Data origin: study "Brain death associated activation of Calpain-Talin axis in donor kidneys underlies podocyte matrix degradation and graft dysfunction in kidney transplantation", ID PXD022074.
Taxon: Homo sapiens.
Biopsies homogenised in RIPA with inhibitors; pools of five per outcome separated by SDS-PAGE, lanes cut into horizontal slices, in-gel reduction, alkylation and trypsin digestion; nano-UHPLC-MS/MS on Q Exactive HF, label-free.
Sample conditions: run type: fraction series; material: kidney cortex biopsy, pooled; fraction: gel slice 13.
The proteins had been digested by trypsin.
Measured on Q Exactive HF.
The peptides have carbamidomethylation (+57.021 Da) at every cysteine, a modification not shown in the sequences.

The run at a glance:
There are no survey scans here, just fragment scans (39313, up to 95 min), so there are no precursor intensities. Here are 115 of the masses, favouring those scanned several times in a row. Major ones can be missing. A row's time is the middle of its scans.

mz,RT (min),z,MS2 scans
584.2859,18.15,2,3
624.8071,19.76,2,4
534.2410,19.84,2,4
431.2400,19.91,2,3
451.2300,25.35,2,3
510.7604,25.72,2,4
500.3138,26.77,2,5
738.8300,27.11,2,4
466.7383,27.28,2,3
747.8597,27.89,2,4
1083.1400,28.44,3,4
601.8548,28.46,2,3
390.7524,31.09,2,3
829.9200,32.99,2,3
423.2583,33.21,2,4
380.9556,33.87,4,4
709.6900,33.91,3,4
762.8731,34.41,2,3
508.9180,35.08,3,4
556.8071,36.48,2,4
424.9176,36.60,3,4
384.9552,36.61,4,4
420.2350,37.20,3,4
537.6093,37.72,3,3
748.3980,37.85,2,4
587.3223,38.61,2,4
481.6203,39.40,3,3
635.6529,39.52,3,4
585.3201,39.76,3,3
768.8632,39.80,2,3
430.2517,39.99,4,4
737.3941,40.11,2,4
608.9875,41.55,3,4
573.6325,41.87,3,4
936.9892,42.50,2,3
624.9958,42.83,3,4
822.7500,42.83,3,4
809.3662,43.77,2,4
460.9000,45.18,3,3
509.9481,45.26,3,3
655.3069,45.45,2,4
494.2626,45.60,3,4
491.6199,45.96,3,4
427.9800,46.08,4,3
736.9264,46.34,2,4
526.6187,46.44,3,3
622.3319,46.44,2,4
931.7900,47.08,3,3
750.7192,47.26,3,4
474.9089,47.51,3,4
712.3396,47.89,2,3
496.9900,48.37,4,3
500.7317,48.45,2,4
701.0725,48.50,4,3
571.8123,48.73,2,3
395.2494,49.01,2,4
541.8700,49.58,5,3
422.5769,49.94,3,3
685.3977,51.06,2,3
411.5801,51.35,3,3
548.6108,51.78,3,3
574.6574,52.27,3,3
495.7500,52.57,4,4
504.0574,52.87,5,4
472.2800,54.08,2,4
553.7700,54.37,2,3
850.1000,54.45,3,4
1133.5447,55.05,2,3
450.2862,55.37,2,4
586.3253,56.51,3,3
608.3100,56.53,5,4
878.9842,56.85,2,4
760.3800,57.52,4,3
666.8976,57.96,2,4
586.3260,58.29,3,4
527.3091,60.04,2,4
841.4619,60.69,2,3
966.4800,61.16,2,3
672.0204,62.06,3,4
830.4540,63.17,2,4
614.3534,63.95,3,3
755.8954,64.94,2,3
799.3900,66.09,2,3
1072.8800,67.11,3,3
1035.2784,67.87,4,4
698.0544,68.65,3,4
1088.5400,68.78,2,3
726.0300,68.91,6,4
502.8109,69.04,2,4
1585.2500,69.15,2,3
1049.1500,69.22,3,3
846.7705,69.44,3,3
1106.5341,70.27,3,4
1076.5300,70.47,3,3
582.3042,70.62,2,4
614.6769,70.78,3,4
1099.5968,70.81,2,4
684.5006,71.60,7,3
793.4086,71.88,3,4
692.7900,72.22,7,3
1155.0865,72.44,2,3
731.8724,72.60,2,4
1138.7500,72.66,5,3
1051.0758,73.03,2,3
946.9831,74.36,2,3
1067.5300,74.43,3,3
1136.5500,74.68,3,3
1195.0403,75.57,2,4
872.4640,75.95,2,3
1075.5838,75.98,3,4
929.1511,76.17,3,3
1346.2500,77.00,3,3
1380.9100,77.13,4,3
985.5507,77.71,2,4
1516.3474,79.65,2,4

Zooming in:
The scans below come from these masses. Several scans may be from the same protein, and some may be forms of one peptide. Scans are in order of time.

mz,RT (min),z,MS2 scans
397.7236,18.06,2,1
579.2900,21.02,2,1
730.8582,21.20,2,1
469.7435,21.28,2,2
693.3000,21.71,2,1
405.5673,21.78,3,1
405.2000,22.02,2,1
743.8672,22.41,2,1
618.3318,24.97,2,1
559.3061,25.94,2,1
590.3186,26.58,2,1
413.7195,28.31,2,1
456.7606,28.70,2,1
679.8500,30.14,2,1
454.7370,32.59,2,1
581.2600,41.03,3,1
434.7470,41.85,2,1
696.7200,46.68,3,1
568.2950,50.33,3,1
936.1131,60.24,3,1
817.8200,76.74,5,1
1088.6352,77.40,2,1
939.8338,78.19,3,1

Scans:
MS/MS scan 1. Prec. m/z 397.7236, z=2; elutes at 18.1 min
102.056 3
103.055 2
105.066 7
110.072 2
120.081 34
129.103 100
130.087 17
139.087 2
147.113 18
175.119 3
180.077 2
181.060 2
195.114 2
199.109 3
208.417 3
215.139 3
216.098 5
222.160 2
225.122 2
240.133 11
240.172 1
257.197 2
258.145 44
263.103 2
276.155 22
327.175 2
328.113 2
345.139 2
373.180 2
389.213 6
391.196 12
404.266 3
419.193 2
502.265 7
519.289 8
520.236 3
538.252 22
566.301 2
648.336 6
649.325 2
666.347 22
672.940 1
Marked peaks:
147.113: y1 +K
666.347: y6
258.145: b2 +KE
648.336: b6
129.103: y1-H2O
130.087: y1-NH3
519.289: y5-H2O
649.325: y6-NH3
240.133: b2-H2O
389.213: p-NH3²⁺
391.196: int. SFGV
102.056: immonium E
120.081: immonium F
Candidate: KESFGVK - very low
Protein: Rho GTPase-activating protein 17 (ARHGAP17, Q68EM7), if the peptide is right

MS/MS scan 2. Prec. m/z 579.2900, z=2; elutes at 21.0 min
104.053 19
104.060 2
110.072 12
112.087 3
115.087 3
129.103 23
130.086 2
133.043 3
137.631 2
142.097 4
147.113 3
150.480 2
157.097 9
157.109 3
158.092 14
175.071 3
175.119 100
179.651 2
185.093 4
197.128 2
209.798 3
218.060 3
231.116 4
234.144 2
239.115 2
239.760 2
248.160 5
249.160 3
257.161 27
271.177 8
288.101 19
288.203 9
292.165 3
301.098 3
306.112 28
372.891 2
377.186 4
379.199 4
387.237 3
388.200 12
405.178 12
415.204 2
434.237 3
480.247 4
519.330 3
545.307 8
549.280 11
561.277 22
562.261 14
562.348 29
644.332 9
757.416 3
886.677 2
Marked peaks: no assignments
Candidate: no confident match

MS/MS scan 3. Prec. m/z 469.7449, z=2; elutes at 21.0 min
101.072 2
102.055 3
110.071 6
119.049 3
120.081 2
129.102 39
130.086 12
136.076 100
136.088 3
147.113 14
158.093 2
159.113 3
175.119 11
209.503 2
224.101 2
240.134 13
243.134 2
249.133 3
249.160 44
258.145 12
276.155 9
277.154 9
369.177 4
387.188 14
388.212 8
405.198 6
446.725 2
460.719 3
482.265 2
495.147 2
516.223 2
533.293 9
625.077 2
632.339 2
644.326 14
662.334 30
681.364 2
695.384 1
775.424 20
Marked peaks:
147.113: y1 +K
276.155: y2 +E
405.198: y3 +E
533.293: y4 +K
662.334: y5 +E
775.424: y6 +L
388.212: y6²⁺
277.154: b2 +YL
129.102: y1-H2O
130.086: y1-NH3
258.145: y2-H2O
387.188: y3-H2O
644.326: y5-H2O
249.160: a2
243.134: int. LE
102.055: immonium E
136.076: immonium Y
Candidate: YLEKEEK - high
Protein: Serine palmitoyltransferase 1 (SPTLC1, O15269)

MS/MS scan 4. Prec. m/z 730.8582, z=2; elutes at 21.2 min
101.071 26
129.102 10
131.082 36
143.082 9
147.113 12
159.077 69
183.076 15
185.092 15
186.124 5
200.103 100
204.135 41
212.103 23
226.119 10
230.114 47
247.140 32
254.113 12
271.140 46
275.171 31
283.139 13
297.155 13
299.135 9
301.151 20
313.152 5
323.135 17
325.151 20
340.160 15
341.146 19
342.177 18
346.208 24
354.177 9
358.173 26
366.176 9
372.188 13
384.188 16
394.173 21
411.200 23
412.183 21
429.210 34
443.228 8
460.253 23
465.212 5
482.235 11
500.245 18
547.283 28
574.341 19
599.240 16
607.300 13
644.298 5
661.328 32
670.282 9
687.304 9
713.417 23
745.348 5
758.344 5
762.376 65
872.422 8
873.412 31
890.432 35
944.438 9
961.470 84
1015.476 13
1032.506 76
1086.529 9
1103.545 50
Marked peaks:
147.113: y1 +K
204.135: y2 +G
275.171: y3 +A
346.208: y4 +A
460.253: y5 +N
547.283: y6 +S
661.328: y7 +N
762.376: y8 +T
890.432: y9 +Q
961.470: y10 +A
1032.506: y11 +A
1103.545: y12 +A
159.077: b2 +SA
230.114: b3 +A
358.173: b4 +Q
429.210: b5 +A
500.245: b6 +A
129.102: y1-H2O
186.124: y2-H2O
443.228: y5-NH3
644.298: y7-NH3
745.348: y8-NH3
872.422: y9-H2O
873.412: y9-NH3
944.438: y10-NH3
1015.476: y11-NH3
607.300: y13-H2O²⁺
212.103: b3-H2O
340.160: b4-H2O
341.146: b4-NH3
411.200: b5-H2O
412.183: b5-NH3
482.235: b6-H2O
131.082: a2
143.082: int. AA
200.103: int. AQ
271.140: int. AAQ
283.139: int. AQT-H2O
301.151: int. AQT
342.177: int. AAQA
372.188: int. AAQT
101.071: immonium Q
Candidate: SAAQAAAQTNSNAAGK - high
Protein: SERPINE1 mRNA-binding protein 1 (SERBP1, Q8NC51)

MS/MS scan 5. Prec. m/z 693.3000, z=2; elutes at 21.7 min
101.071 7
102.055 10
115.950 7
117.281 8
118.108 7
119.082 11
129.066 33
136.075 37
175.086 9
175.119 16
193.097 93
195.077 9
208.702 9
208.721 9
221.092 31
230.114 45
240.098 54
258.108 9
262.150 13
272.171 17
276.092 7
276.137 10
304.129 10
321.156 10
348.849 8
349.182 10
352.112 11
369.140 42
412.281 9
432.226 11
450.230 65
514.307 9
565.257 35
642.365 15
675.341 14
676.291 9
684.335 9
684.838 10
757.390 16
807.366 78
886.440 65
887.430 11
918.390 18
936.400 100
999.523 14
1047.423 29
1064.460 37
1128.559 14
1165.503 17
Marked peaks:
175.119: y1 +R
262.150: y2 +S
349.182: y3 +S
450.230: y4 +T
565.257: y5 +D
936.400: y8 +ENQ
1064.460: y9 +Q
1165.503: y10 +T
221.092: b2 +GY
676.291: y6-NH3
918.390: y8-H2O
1047.423: y9-NH3
304.129: b3-H2O
193.097: a2
230.114: int. TQ
240.098: int. QE-H2O
258.108: int. QE
101.071: immonium Q
102.055: immonium E
136.075: immonium Y
Candidate: GYTQENQDTSSR - high
Protein: E3 ubiquitin-protein ligase TRIM38 (TRIM38, O00635)

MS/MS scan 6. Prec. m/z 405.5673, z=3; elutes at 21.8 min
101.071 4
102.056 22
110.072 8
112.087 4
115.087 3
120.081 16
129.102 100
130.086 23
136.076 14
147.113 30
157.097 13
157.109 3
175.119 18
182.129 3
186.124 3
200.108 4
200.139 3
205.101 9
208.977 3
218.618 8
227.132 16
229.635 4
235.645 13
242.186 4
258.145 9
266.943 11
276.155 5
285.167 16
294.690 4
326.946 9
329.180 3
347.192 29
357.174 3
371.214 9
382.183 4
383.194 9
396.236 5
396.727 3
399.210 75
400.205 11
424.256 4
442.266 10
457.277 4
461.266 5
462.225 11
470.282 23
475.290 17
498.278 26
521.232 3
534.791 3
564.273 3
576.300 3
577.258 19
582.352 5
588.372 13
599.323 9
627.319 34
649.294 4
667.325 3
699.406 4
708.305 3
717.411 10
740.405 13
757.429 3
Marked peaks:
147.113: y1 +K
276.155: y2 +E
347.192: y3 +A
475.290: y4 +K
588.372: y5 +L
294.690: y5²⁺
717.411: y6 +E
285.167: b2 +RQ
399.210: b3 +N
200.108: b3²⁺
498.278: b4 +V
627.319: b5 +E
740.405: b6 +L
534.791: b9²⁺ +KAE
129.102: y1-H2O
130.086: y1-NH3
258.145: y2-H2O
329.180: y3-H2O
457.277: y4-H2O
229.635: y4-NH3²⁺
699.406: y6-H2O
382.183: b3-NH3
461.266: b8-H2O²⁺
371.214: a3
470.282: a4
599.323: a5
200.139: int. KA
242.186: int. LK
442.266: int. ELKA
101.071: immonium Q
102.056: immonium E
112.087: immonium R-NH3
Candidate: RQNVELKAEK - high
Protein: Asparaginyl-tRNA synthetase (NARS2, Q96I59)

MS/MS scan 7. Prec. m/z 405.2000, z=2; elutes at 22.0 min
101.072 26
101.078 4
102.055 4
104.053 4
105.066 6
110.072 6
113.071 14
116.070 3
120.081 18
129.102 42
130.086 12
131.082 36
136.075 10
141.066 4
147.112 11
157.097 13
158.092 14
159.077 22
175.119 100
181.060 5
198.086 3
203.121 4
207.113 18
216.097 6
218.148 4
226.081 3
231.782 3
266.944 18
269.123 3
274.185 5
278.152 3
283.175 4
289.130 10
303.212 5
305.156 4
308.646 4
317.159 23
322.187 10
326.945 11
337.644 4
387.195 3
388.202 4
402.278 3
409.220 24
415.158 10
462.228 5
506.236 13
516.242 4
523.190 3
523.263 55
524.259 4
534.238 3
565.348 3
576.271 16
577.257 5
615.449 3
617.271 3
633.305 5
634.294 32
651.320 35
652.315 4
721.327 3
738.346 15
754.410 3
Marked peaks:
175.119: y1 +R
523.263: y5
651.320: y7 +GA
738.346: y8 +S
159.077: b2 +AS
216.097: b3 +G
158.092: y1-NH3
506.236: y5-NH3
634.294: y7-NH3
721.327: y8-NH3
141.066: b2-H2O
198.086: b3-H2O
269.123: b4-H2O
617.271: b8-H2O
131.082: a2
136.075: immonium Y
Candidate: ASGAGAGYR - fairly high
Protein: Isoform 5 of Immunoglobulin-like and fibronectin type III domain-containing protein 1 (IGFN1, Q86VF2-5)

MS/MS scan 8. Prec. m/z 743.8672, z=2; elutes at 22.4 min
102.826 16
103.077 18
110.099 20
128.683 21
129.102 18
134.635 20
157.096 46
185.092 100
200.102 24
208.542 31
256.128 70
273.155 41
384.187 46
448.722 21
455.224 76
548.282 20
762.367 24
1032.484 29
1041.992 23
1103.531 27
Marked peaks:
762.367: y8
1103.531: y12
185.092: b2 +[Delta:H(2)C(2)]-SA
256.128: b3 +A
384.187: b4 +Q
455.224: b5 +A
129.102: y1-H2O
157.096: a2
200.102: int. AQ
Candidate: [Delta:H(2)C(2)]-SAAQAAAQTNSNAAGK - low
Protein: SERPINE1 mRNA-binding protein 1 (SERBP1, Q8NC51), if the peptide is right

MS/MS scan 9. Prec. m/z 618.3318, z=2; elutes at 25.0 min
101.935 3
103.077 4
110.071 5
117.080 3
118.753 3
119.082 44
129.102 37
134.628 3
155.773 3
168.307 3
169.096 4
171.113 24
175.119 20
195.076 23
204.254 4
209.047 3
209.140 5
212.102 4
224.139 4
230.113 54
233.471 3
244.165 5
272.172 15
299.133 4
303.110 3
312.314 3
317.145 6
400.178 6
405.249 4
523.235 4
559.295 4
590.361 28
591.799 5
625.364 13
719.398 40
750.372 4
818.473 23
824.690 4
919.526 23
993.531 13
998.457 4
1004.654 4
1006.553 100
Marked peaks:
175.119: y1 +R
590.361: y5
719.398: y6 +E
818.473: y7 +V
919.526: y8 +T
1006.553: y9 +S
230.113: b2 +TQ
317.145: b3 +S
559.295: y10-NH3²⁺
212.102: b2-H2O
299.133: b3-H2O
400.178: b4-H2O
Candidate: TQSTVESLSKR - high
Protein: Glycerol kinase (GK, P32189) (or a close relative)

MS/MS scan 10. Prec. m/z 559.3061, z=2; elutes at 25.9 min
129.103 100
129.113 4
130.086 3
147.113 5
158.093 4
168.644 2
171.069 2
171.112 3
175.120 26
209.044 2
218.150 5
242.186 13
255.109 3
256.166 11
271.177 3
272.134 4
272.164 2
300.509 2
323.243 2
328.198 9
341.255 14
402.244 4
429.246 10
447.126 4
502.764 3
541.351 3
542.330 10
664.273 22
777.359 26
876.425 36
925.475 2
Marked peaks:
147.113: y1 +K
218.150: y2 +A
664.273: y6
777.359: y7 +I
876.425: y8 +V
502.764: y9²⁺ +K
242.186: b2 +IK
341.255: b3 +V
129.103: y1-H2O
130.086: y1-NH3
323.243: b3-H2O
447.126: int. GNCD
Candidate: IKVIGNCDAK - high
Protein: Asparaginyl-tRNA synthetase (NARS2, Q96I59)

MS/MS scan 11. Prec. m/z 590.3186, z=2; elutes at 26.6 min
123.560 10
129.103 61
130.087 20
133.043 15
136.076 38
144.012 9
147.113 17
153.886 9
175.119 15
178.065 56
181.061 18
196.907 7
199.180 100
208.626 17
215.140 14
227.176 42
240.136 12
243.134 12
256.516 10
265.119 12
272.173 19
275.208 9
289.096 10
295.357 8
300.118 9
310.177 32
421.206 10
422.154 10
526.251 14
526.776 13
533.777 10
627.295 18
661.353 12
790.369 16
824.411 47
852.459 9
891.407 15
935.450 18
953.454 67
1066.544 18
Marked peaks:
147.113: y1 +K
275.208: y2 +K
661.353: y5 +EEQ
824.411: y6 +Y
953.454: y7 +E
1066.544: y8 +L
533.777: y8²⁺
227.176: b2 +IL
129.103: y1-H2O
130.087: y1-NH3
935.450: y7-H2O
199.180: a2
215.140: int. LE-CO
243.134: int. LE
422.154: int. EYE
136.076: immonium Y
Candidate: ILEYEEQKK - high
Protein: DENN domain-containing protein 2D (DENND2D, Q9H6A0)

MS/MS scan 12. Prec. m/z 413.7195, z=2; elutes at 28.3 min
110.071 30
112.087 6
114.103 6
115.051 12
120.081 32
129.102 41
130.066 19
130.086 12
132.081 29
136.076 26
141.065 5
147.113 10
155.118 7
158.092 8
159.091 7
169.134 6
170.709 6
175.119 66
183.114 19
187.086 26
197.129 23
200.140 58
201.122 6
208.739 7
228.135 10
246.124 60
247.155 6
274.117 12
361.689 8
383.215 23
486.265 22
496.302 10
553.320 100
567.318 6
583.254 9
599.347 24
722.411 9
Marked peaks:
175.119: y1 +R
383.215: y3 +AH
496.302: y4 +I
553.320: y5 +G
274.117: b2 +SW
158.092: y1-NH3
361.689: y6-NH3²⁺
246.124: a2
110.071: immonium H
112.087: immonium R-NH3
159.091: immonium W
Candidate: SWGIAHR - medium
Protein: T-cell activation inhibitor, mitochondrial (TCAIM, Q8N3R3), if the peptide is right

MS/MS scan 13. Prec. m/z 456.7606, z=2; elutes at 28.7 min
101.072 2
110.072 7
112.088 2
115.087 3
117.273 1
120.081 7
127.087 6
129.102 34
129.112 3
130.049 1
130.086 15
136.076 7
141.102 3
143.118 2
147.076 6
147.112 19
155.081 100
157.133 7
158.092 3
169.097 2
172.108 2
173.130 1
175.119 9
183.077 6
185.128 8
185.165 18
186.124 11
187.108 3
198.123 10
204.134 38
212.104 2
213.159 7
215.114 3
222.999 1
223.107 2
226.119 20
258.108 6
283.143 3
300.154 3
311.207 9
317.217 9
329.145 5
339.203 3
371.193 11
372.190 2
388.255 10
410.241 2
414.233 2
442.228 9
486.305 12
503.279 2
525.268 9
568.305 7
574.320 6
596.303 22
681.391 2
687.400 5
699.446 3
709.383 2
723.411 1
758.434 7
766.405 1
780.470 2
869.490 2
Marked peaks:
147.112: y1 +K
204.134: y2 +G
758.434: y8
155.081: b2 +GP
212.104: b3 +G
283.143: b4 +A
709.383: b8
766.405: b9 +G
129.102: y1-H2O
130.086: y1-NH3
186.124: y2-H2O
187.108: y2-NH3
127.087: a2
681.391: a8
226.119: int. PGA
112.088: immonium R-NH3
129.112: immonium R
Candidate: GPGAGGRRGK - fairly high
Protein: MAP6 domain-containing protein 1 (MAP6D1, Q9H9H5)

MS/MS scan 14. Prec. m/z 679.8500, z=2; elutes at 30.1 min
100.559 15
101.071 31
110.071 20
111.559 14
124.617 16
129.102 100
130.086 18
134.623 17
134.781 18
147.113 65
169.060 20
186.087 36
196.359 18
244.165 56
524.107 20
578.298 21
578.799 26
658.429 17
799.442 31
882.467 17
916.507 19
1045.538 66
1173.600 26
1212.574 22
Marked peaks:
147.113: y1 +K
658.429: y5
916.507: y7 +EE
1045.538: y8 +E
1173.600: y9 +Q
186.087: b2 +GQ
1212.574: b10
129.102: y1-H2O
130.086: y1-NH3
578.298: y9-H2O²⁺
578.799: y9-NH3²⁺
169.060: b2-NH3
101.071: immonium Q
Candidate: GQQEEEERLLK - high
Protein: DENN domain-containing protein 2D (DENND2D, Q9H6A0)

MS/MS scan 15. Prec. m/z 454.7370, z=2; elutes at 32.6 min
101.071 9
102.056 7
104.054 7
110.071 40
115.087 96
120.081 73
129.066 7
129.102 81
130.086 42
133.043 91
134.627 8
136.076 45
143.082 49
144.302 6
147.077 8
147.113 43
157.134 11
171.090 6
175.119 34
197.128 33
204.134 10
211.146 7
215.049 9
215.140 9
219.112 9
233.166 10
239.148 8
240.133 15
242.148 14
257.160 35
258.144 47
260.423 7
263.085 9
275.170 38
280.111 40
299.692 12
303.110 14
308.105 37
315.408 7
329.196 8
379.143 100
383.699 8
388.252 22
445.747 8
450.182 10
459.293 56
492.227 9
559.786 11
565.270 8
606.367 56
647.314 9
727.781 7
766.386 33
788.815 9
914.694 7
Marked peaks:
147.113: y1 +K
275.170: y2 +Q
388.252: y3 +I
459.293: y4 +A
606.367: y5 +F
766.386: y6 +C
383.699: y6²⁺
143.082: b2 +AA
303.110: b3 +C
450.182: b4 +F
129.102: y1-H2O
130.086: y1-NH3
257.160: y2-H2O
258.144: y2-NH3
115.087: a2
219.112: int. FA
242.148: int. IQ
280.111: int. CF-CO
308.105: int. CF
379.143: int. ACF
492.227: int. CFAI
101.071: immonium Q
120.081: immonium F
133.043: immonium C(cam)
Candidate: AACFAIQK - high
Protein: Serine palmitoyltransferase 1 (SPTLC1, O15269)

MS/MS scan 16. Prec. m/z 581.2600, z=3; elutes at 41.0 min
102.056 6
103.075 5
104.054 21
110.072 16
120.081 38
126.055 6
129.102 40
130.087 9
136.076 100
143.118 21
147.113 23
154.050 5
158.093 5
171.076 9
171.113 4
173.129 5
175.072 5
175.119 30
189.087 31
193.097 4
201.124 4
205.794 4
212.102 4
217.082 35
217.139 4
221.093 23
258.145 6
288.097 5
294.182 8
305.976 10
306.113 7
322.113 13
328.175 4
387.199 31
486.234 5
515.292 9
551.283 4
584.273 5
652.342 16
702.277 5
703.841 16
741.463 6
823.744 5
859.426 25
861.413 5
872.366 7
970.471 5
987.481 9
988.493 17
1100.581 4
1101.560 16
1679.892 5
Marked peaks: no assignments
Candidate: no confident match

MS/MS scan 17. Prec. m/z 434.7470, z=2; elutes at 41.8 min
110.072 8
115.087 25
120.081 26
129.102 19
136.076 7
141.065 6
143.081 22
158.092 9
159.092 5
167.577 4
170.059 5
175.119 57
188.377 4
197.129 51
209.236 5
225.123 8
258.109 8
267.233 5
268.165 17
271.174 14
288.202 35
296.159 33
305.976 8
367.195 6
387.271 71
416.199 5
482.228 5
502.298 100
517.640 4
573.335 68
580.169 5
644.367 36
Marked peaks:
175.119: y1 +R
288.202: y2 +I
387.271: y3 +V
644.367: y5 +QE
225.123: b2 +[Gln->pyro-Glu]-QI
482.228: b4 +QE
158.092: y1-NH3
271.174: y2-NH3
197.129: a2
258.109: int. QE
Candidate: [Gln->pyro-Glu]-QIQEVIR - fairly high
Protein: Rho GTPase-activating protein 45 (ARHGAP45, Q92619)

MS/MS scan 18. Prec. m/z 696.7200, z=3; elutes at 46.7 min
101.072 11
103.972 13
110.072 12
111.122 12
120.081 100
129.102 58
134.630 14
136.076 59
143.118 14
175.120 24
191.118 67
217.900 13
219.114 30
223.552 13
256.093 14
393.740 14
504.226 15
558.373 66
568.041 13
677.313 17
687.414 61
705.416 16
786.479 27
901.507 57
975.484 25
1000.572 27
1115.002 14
Marked peaks:
558.373: y5
687.414: y6 +E
786.479: y7 +V
393.740: y7²⁺
901.507: y8 +D
1000.572: y9 +V
219.114: b2 +FA
975.484: b9
129.102: y1-H2O
191.118: a2
120.081: immonium F
Candidate: FAANINKESIVDVEGVVRK - fairly high
Protein: Aspartate--tRNA ligase, cytoplasmic (DARS1, P14868)

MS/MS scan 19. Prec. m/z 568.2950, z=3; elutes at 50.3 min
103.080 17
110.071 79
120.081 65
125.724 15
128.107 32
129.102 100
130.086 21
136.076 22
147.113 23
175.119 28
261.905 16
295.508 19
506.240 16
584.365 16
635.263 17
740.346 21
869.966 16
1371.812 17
Marked peaks: no assignments
Candidate: none found

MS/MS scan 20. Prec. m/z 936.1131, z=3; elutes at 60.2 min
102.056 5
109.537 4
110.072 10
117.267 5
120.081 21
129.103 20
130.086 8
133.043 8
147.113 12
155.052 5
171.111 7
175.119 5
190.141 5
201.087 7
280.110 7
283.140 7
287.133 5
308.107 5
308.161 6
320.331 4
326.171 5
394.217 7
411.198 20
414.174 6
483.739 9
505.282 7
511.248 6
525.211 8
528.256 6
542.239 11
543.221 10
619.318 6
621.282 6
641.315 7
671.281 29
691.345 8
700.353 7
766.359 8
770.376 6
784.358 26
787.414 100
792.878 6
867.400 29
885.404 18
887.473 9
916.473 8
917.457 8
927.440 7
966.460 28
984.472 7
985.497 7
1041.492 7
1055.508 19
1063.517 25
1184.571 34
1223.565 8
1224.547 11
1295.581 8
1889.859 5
Marked peaks:
147.113: y1 +K
505.282: y4 +QMV
619.318: y5 +N
787.414: y7 +PA
394.217: y7²⁺
916.473: y8 +E
1063.517: y9 +F
1223.565: y10 +C
414.174: b3 +[Acetyl]-AYH
543.221: b4 +E
671.281: b5 +Q
784.358: b6 +L
885.404: b7 +T
984.472: b8 +V
1055.508: b9 +A
528.256: b9²⁺
1184.571: b10 +E
129.103: y1-H2O
130.086: y1-NH3
770.376: y7-NH3
525.211: b4-H2O
766.359: b6-H2O
867.400: b7-H2O
966.460: b8-H2O
483.739: b8-H2O²⁺
691.345: b12-NH3²⁺
171.111: int. VA
201.087: int. AE
280.110: int. CF-CO
283.140: int. PAN
287.133: int. TNA
308.107: int. CF
411.198: int. PANQ
542.239: int. PANQM
102.056: immonium E
110.072: immonium H
120.081: immonium F
133.043: immonium C(cam)
Candidate: [Acetyl]-AYHEQLTVAEITNACFEPANQMVK - fairly high
Protein: Tubulin alpha-1C chain (TUBA1C, Q9BQE3)

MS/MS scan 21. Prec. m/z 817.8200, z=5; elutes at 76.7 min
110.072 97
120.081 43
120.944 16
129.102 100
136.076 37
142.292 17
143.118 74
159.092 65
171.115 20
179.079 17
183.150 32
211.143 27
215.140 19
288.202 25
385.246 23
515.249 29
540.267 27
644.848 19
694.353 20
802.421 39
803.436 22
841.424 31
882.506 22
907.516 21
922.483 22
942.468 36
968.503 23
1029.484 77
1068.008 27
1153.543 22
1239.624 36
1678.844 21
Marked peaks: no assignments
Candidate: no reliable match

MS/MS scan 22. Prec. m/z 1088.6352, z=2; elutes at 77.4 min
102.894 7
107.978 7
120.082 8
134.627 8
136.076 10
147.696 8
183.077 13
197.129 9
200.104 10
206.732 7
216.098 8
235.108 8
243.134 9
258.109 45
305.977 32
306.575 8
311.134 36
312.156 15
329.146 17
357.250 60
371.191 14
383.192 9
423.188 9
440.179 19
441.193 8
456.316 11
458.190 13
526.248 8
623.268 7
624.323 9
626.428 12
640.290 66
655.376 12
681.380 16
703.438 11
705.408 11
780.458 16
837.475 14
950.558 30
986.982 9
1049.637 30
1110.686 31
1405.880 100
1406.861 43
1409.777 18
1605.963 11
Marked peaks:
357.250: y3 +PLK
456.316: y4 +V
626.428: y6 +GL
1110.686: y11
1405.880: y14 +PVV
703.438: y14²⁺
1605.963: y16 +SL
329.146: b3 +EAQ
458.190: b4 +E
183.077: b2-H2O
311.134: b3-H2O
440.179: b4-H2O
640.290: b6-H2O
197.129: int. PV
200.104: int. AQ
216.098: int. SQ
243.134: int. EL
258.109: int. QE
371.191: int. QEL
Candidate: EAQELSLPVVGSQLVGLVPLK - fairly high
Protein: Formimidoyltransferase-cyclodeaminase (FTCD, O95954)

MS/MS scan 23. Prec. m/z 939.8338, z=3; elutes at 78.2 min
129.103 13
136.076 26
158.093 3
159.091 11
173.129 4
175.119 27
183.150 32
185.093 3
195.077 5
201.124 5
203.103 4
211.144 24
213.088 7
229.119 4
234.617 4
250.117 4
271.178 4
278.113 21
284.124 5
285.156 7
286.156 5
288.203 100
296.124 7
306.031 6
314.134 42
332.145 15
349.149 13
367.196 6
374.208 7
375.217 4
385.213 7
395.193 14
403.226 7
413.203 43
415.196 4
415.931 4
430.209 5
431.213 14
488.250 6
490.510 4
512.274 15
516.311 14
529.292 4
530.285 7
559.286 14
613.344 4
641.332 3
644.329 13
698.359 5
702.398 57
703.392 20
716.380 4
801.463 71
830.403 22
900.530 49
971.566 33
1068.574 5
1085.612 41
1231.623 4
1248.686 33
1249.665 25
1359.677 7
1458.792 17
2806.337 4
Marked peaks:
175.119: y1 +R
288.203: y2 +L
403.226: y3 +D
516.311: y4 +L
702.398: y5 +W
801.463: y6 +V
900.530: y7 +V
971.566: y8 +A
1085.612: y9 +N
1248.686: y10 +Y
332.145: b3 +ETT
431.213: b4 +V
530.285: b5 +V
1359.677: b12
158.093: y1-NH3
271.178: y2-NH3
1068.574: y9-NH3
213.088: b2-H2O
314.134: b3-H2O
413.203: b4-H2O
512.274: b5-H2O
698.359: b6-H2O
203.103: a2
173.129: int. TV-CO
183.150: int. PL-CO
201.124: int. TV
211.144: int. PL
229.119: int. LD
250.117: int. YN-CO
278.113: int. YN
284.124: int. GEP
285.156: int. NAV
286.156: int. VW
349.149: int. YNA
374.208: int. PLY
415.196: int. WLD
430.209: int. WDK
488.250: int. PLYN
559.286: int. PLYNA
136.076: immonium Y
159.091: immonium W
Candidate: ETTVVWDKITGEPLYNAVVWLDLR - high
Protein: Glycerol kinase (GK, P32189) (or a close relative)

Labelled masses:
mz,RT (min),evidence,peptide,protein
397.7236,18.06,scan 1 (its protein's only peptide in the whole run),KESFGVK (only a guess),"ARHGAP17, if the peptide is right (rests on one peptide)"
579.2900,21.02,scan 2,unknown,-
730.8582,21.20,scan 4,SAAQAAAQTNSNAAGK,SERBP1
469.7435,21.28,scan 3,YLEKEEK,SPTLC1
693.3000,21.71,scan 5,GYTQENQDTSSR,TRIM38
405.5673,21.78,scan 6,RQNVELKAEK,NARS2
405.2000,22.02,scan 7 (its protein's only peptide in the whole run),ASGAGAGYR,IGFN1 (rests on one peptide)
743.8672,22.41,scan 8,[Delta:H(2)C(2)]-SAAQAAAQTNSNAAGK (only a guess),"SERBP1, if the peptide is right"
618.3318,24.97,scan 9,TQSTVESLSKR,GK (or a close relative)
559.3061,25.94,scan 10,IKVIGNCDAK,NARS2
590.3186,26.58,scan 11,ILEYEEQKK,DENND2D
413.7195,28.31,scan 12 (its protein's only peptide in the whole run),SWGIAHR (uncertain),"TCAIM, if the peptide is right (rests on one peptide)"
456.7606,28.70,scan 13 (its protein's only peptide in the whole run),GPGAGGRRGK,MAP6D1 (rests on one peptide)
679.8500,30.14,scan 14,GQQEEEERLLK,DENND2D
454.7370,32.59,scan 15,AACFAIQK,SPTLC1
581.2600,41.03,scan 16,unknown,-
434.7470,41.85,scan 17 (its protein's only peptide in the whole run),[Gln->pyro-Glu]-QIQEVIR,ARHGAP45 (rests on one peptide)
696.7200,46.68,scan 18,FAANINKESIVDVEGVVRK,DARS1
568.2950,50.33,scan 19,unknown,-
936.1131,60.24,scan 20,[Acetyl]-AYHEQLTVAEITNACFEPANQMVK,TUBA1C
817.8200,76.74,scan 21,unknown,-
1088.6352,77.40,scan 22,EAQELSLPVVGSQLVGLVPLK,FTCD
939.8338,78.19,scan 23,ETTVVWDKITGEPLYNAVVWLDLR,GK (or a close relative)

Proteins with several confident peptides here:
- Scans 3 and 15: 2 peptides of Serine palmitoyltransferase 1 (SPTLC1, O15269). These scans cover residues 190-197 and 431-437 of its 473 residues.
- Scans 6 and 10: 2 peptides of Asparaginyl-tRNA synthetase (NARS2, Q96I59). These scans cover residues 105-124 of its 477 residues.
- Scans 9 and 23: 2 peptides of Glycerol kinase (GK, P32189). These scans cover residues 95-129 of its 559 residues. Each could also come from a close relative.
- Scans 11 and 14: 2 peptides of DENN domain-containing protein 2D (DENND2D, Q9H6A0). These scans cover residues 88-98 and 453-461 of its 471 residues.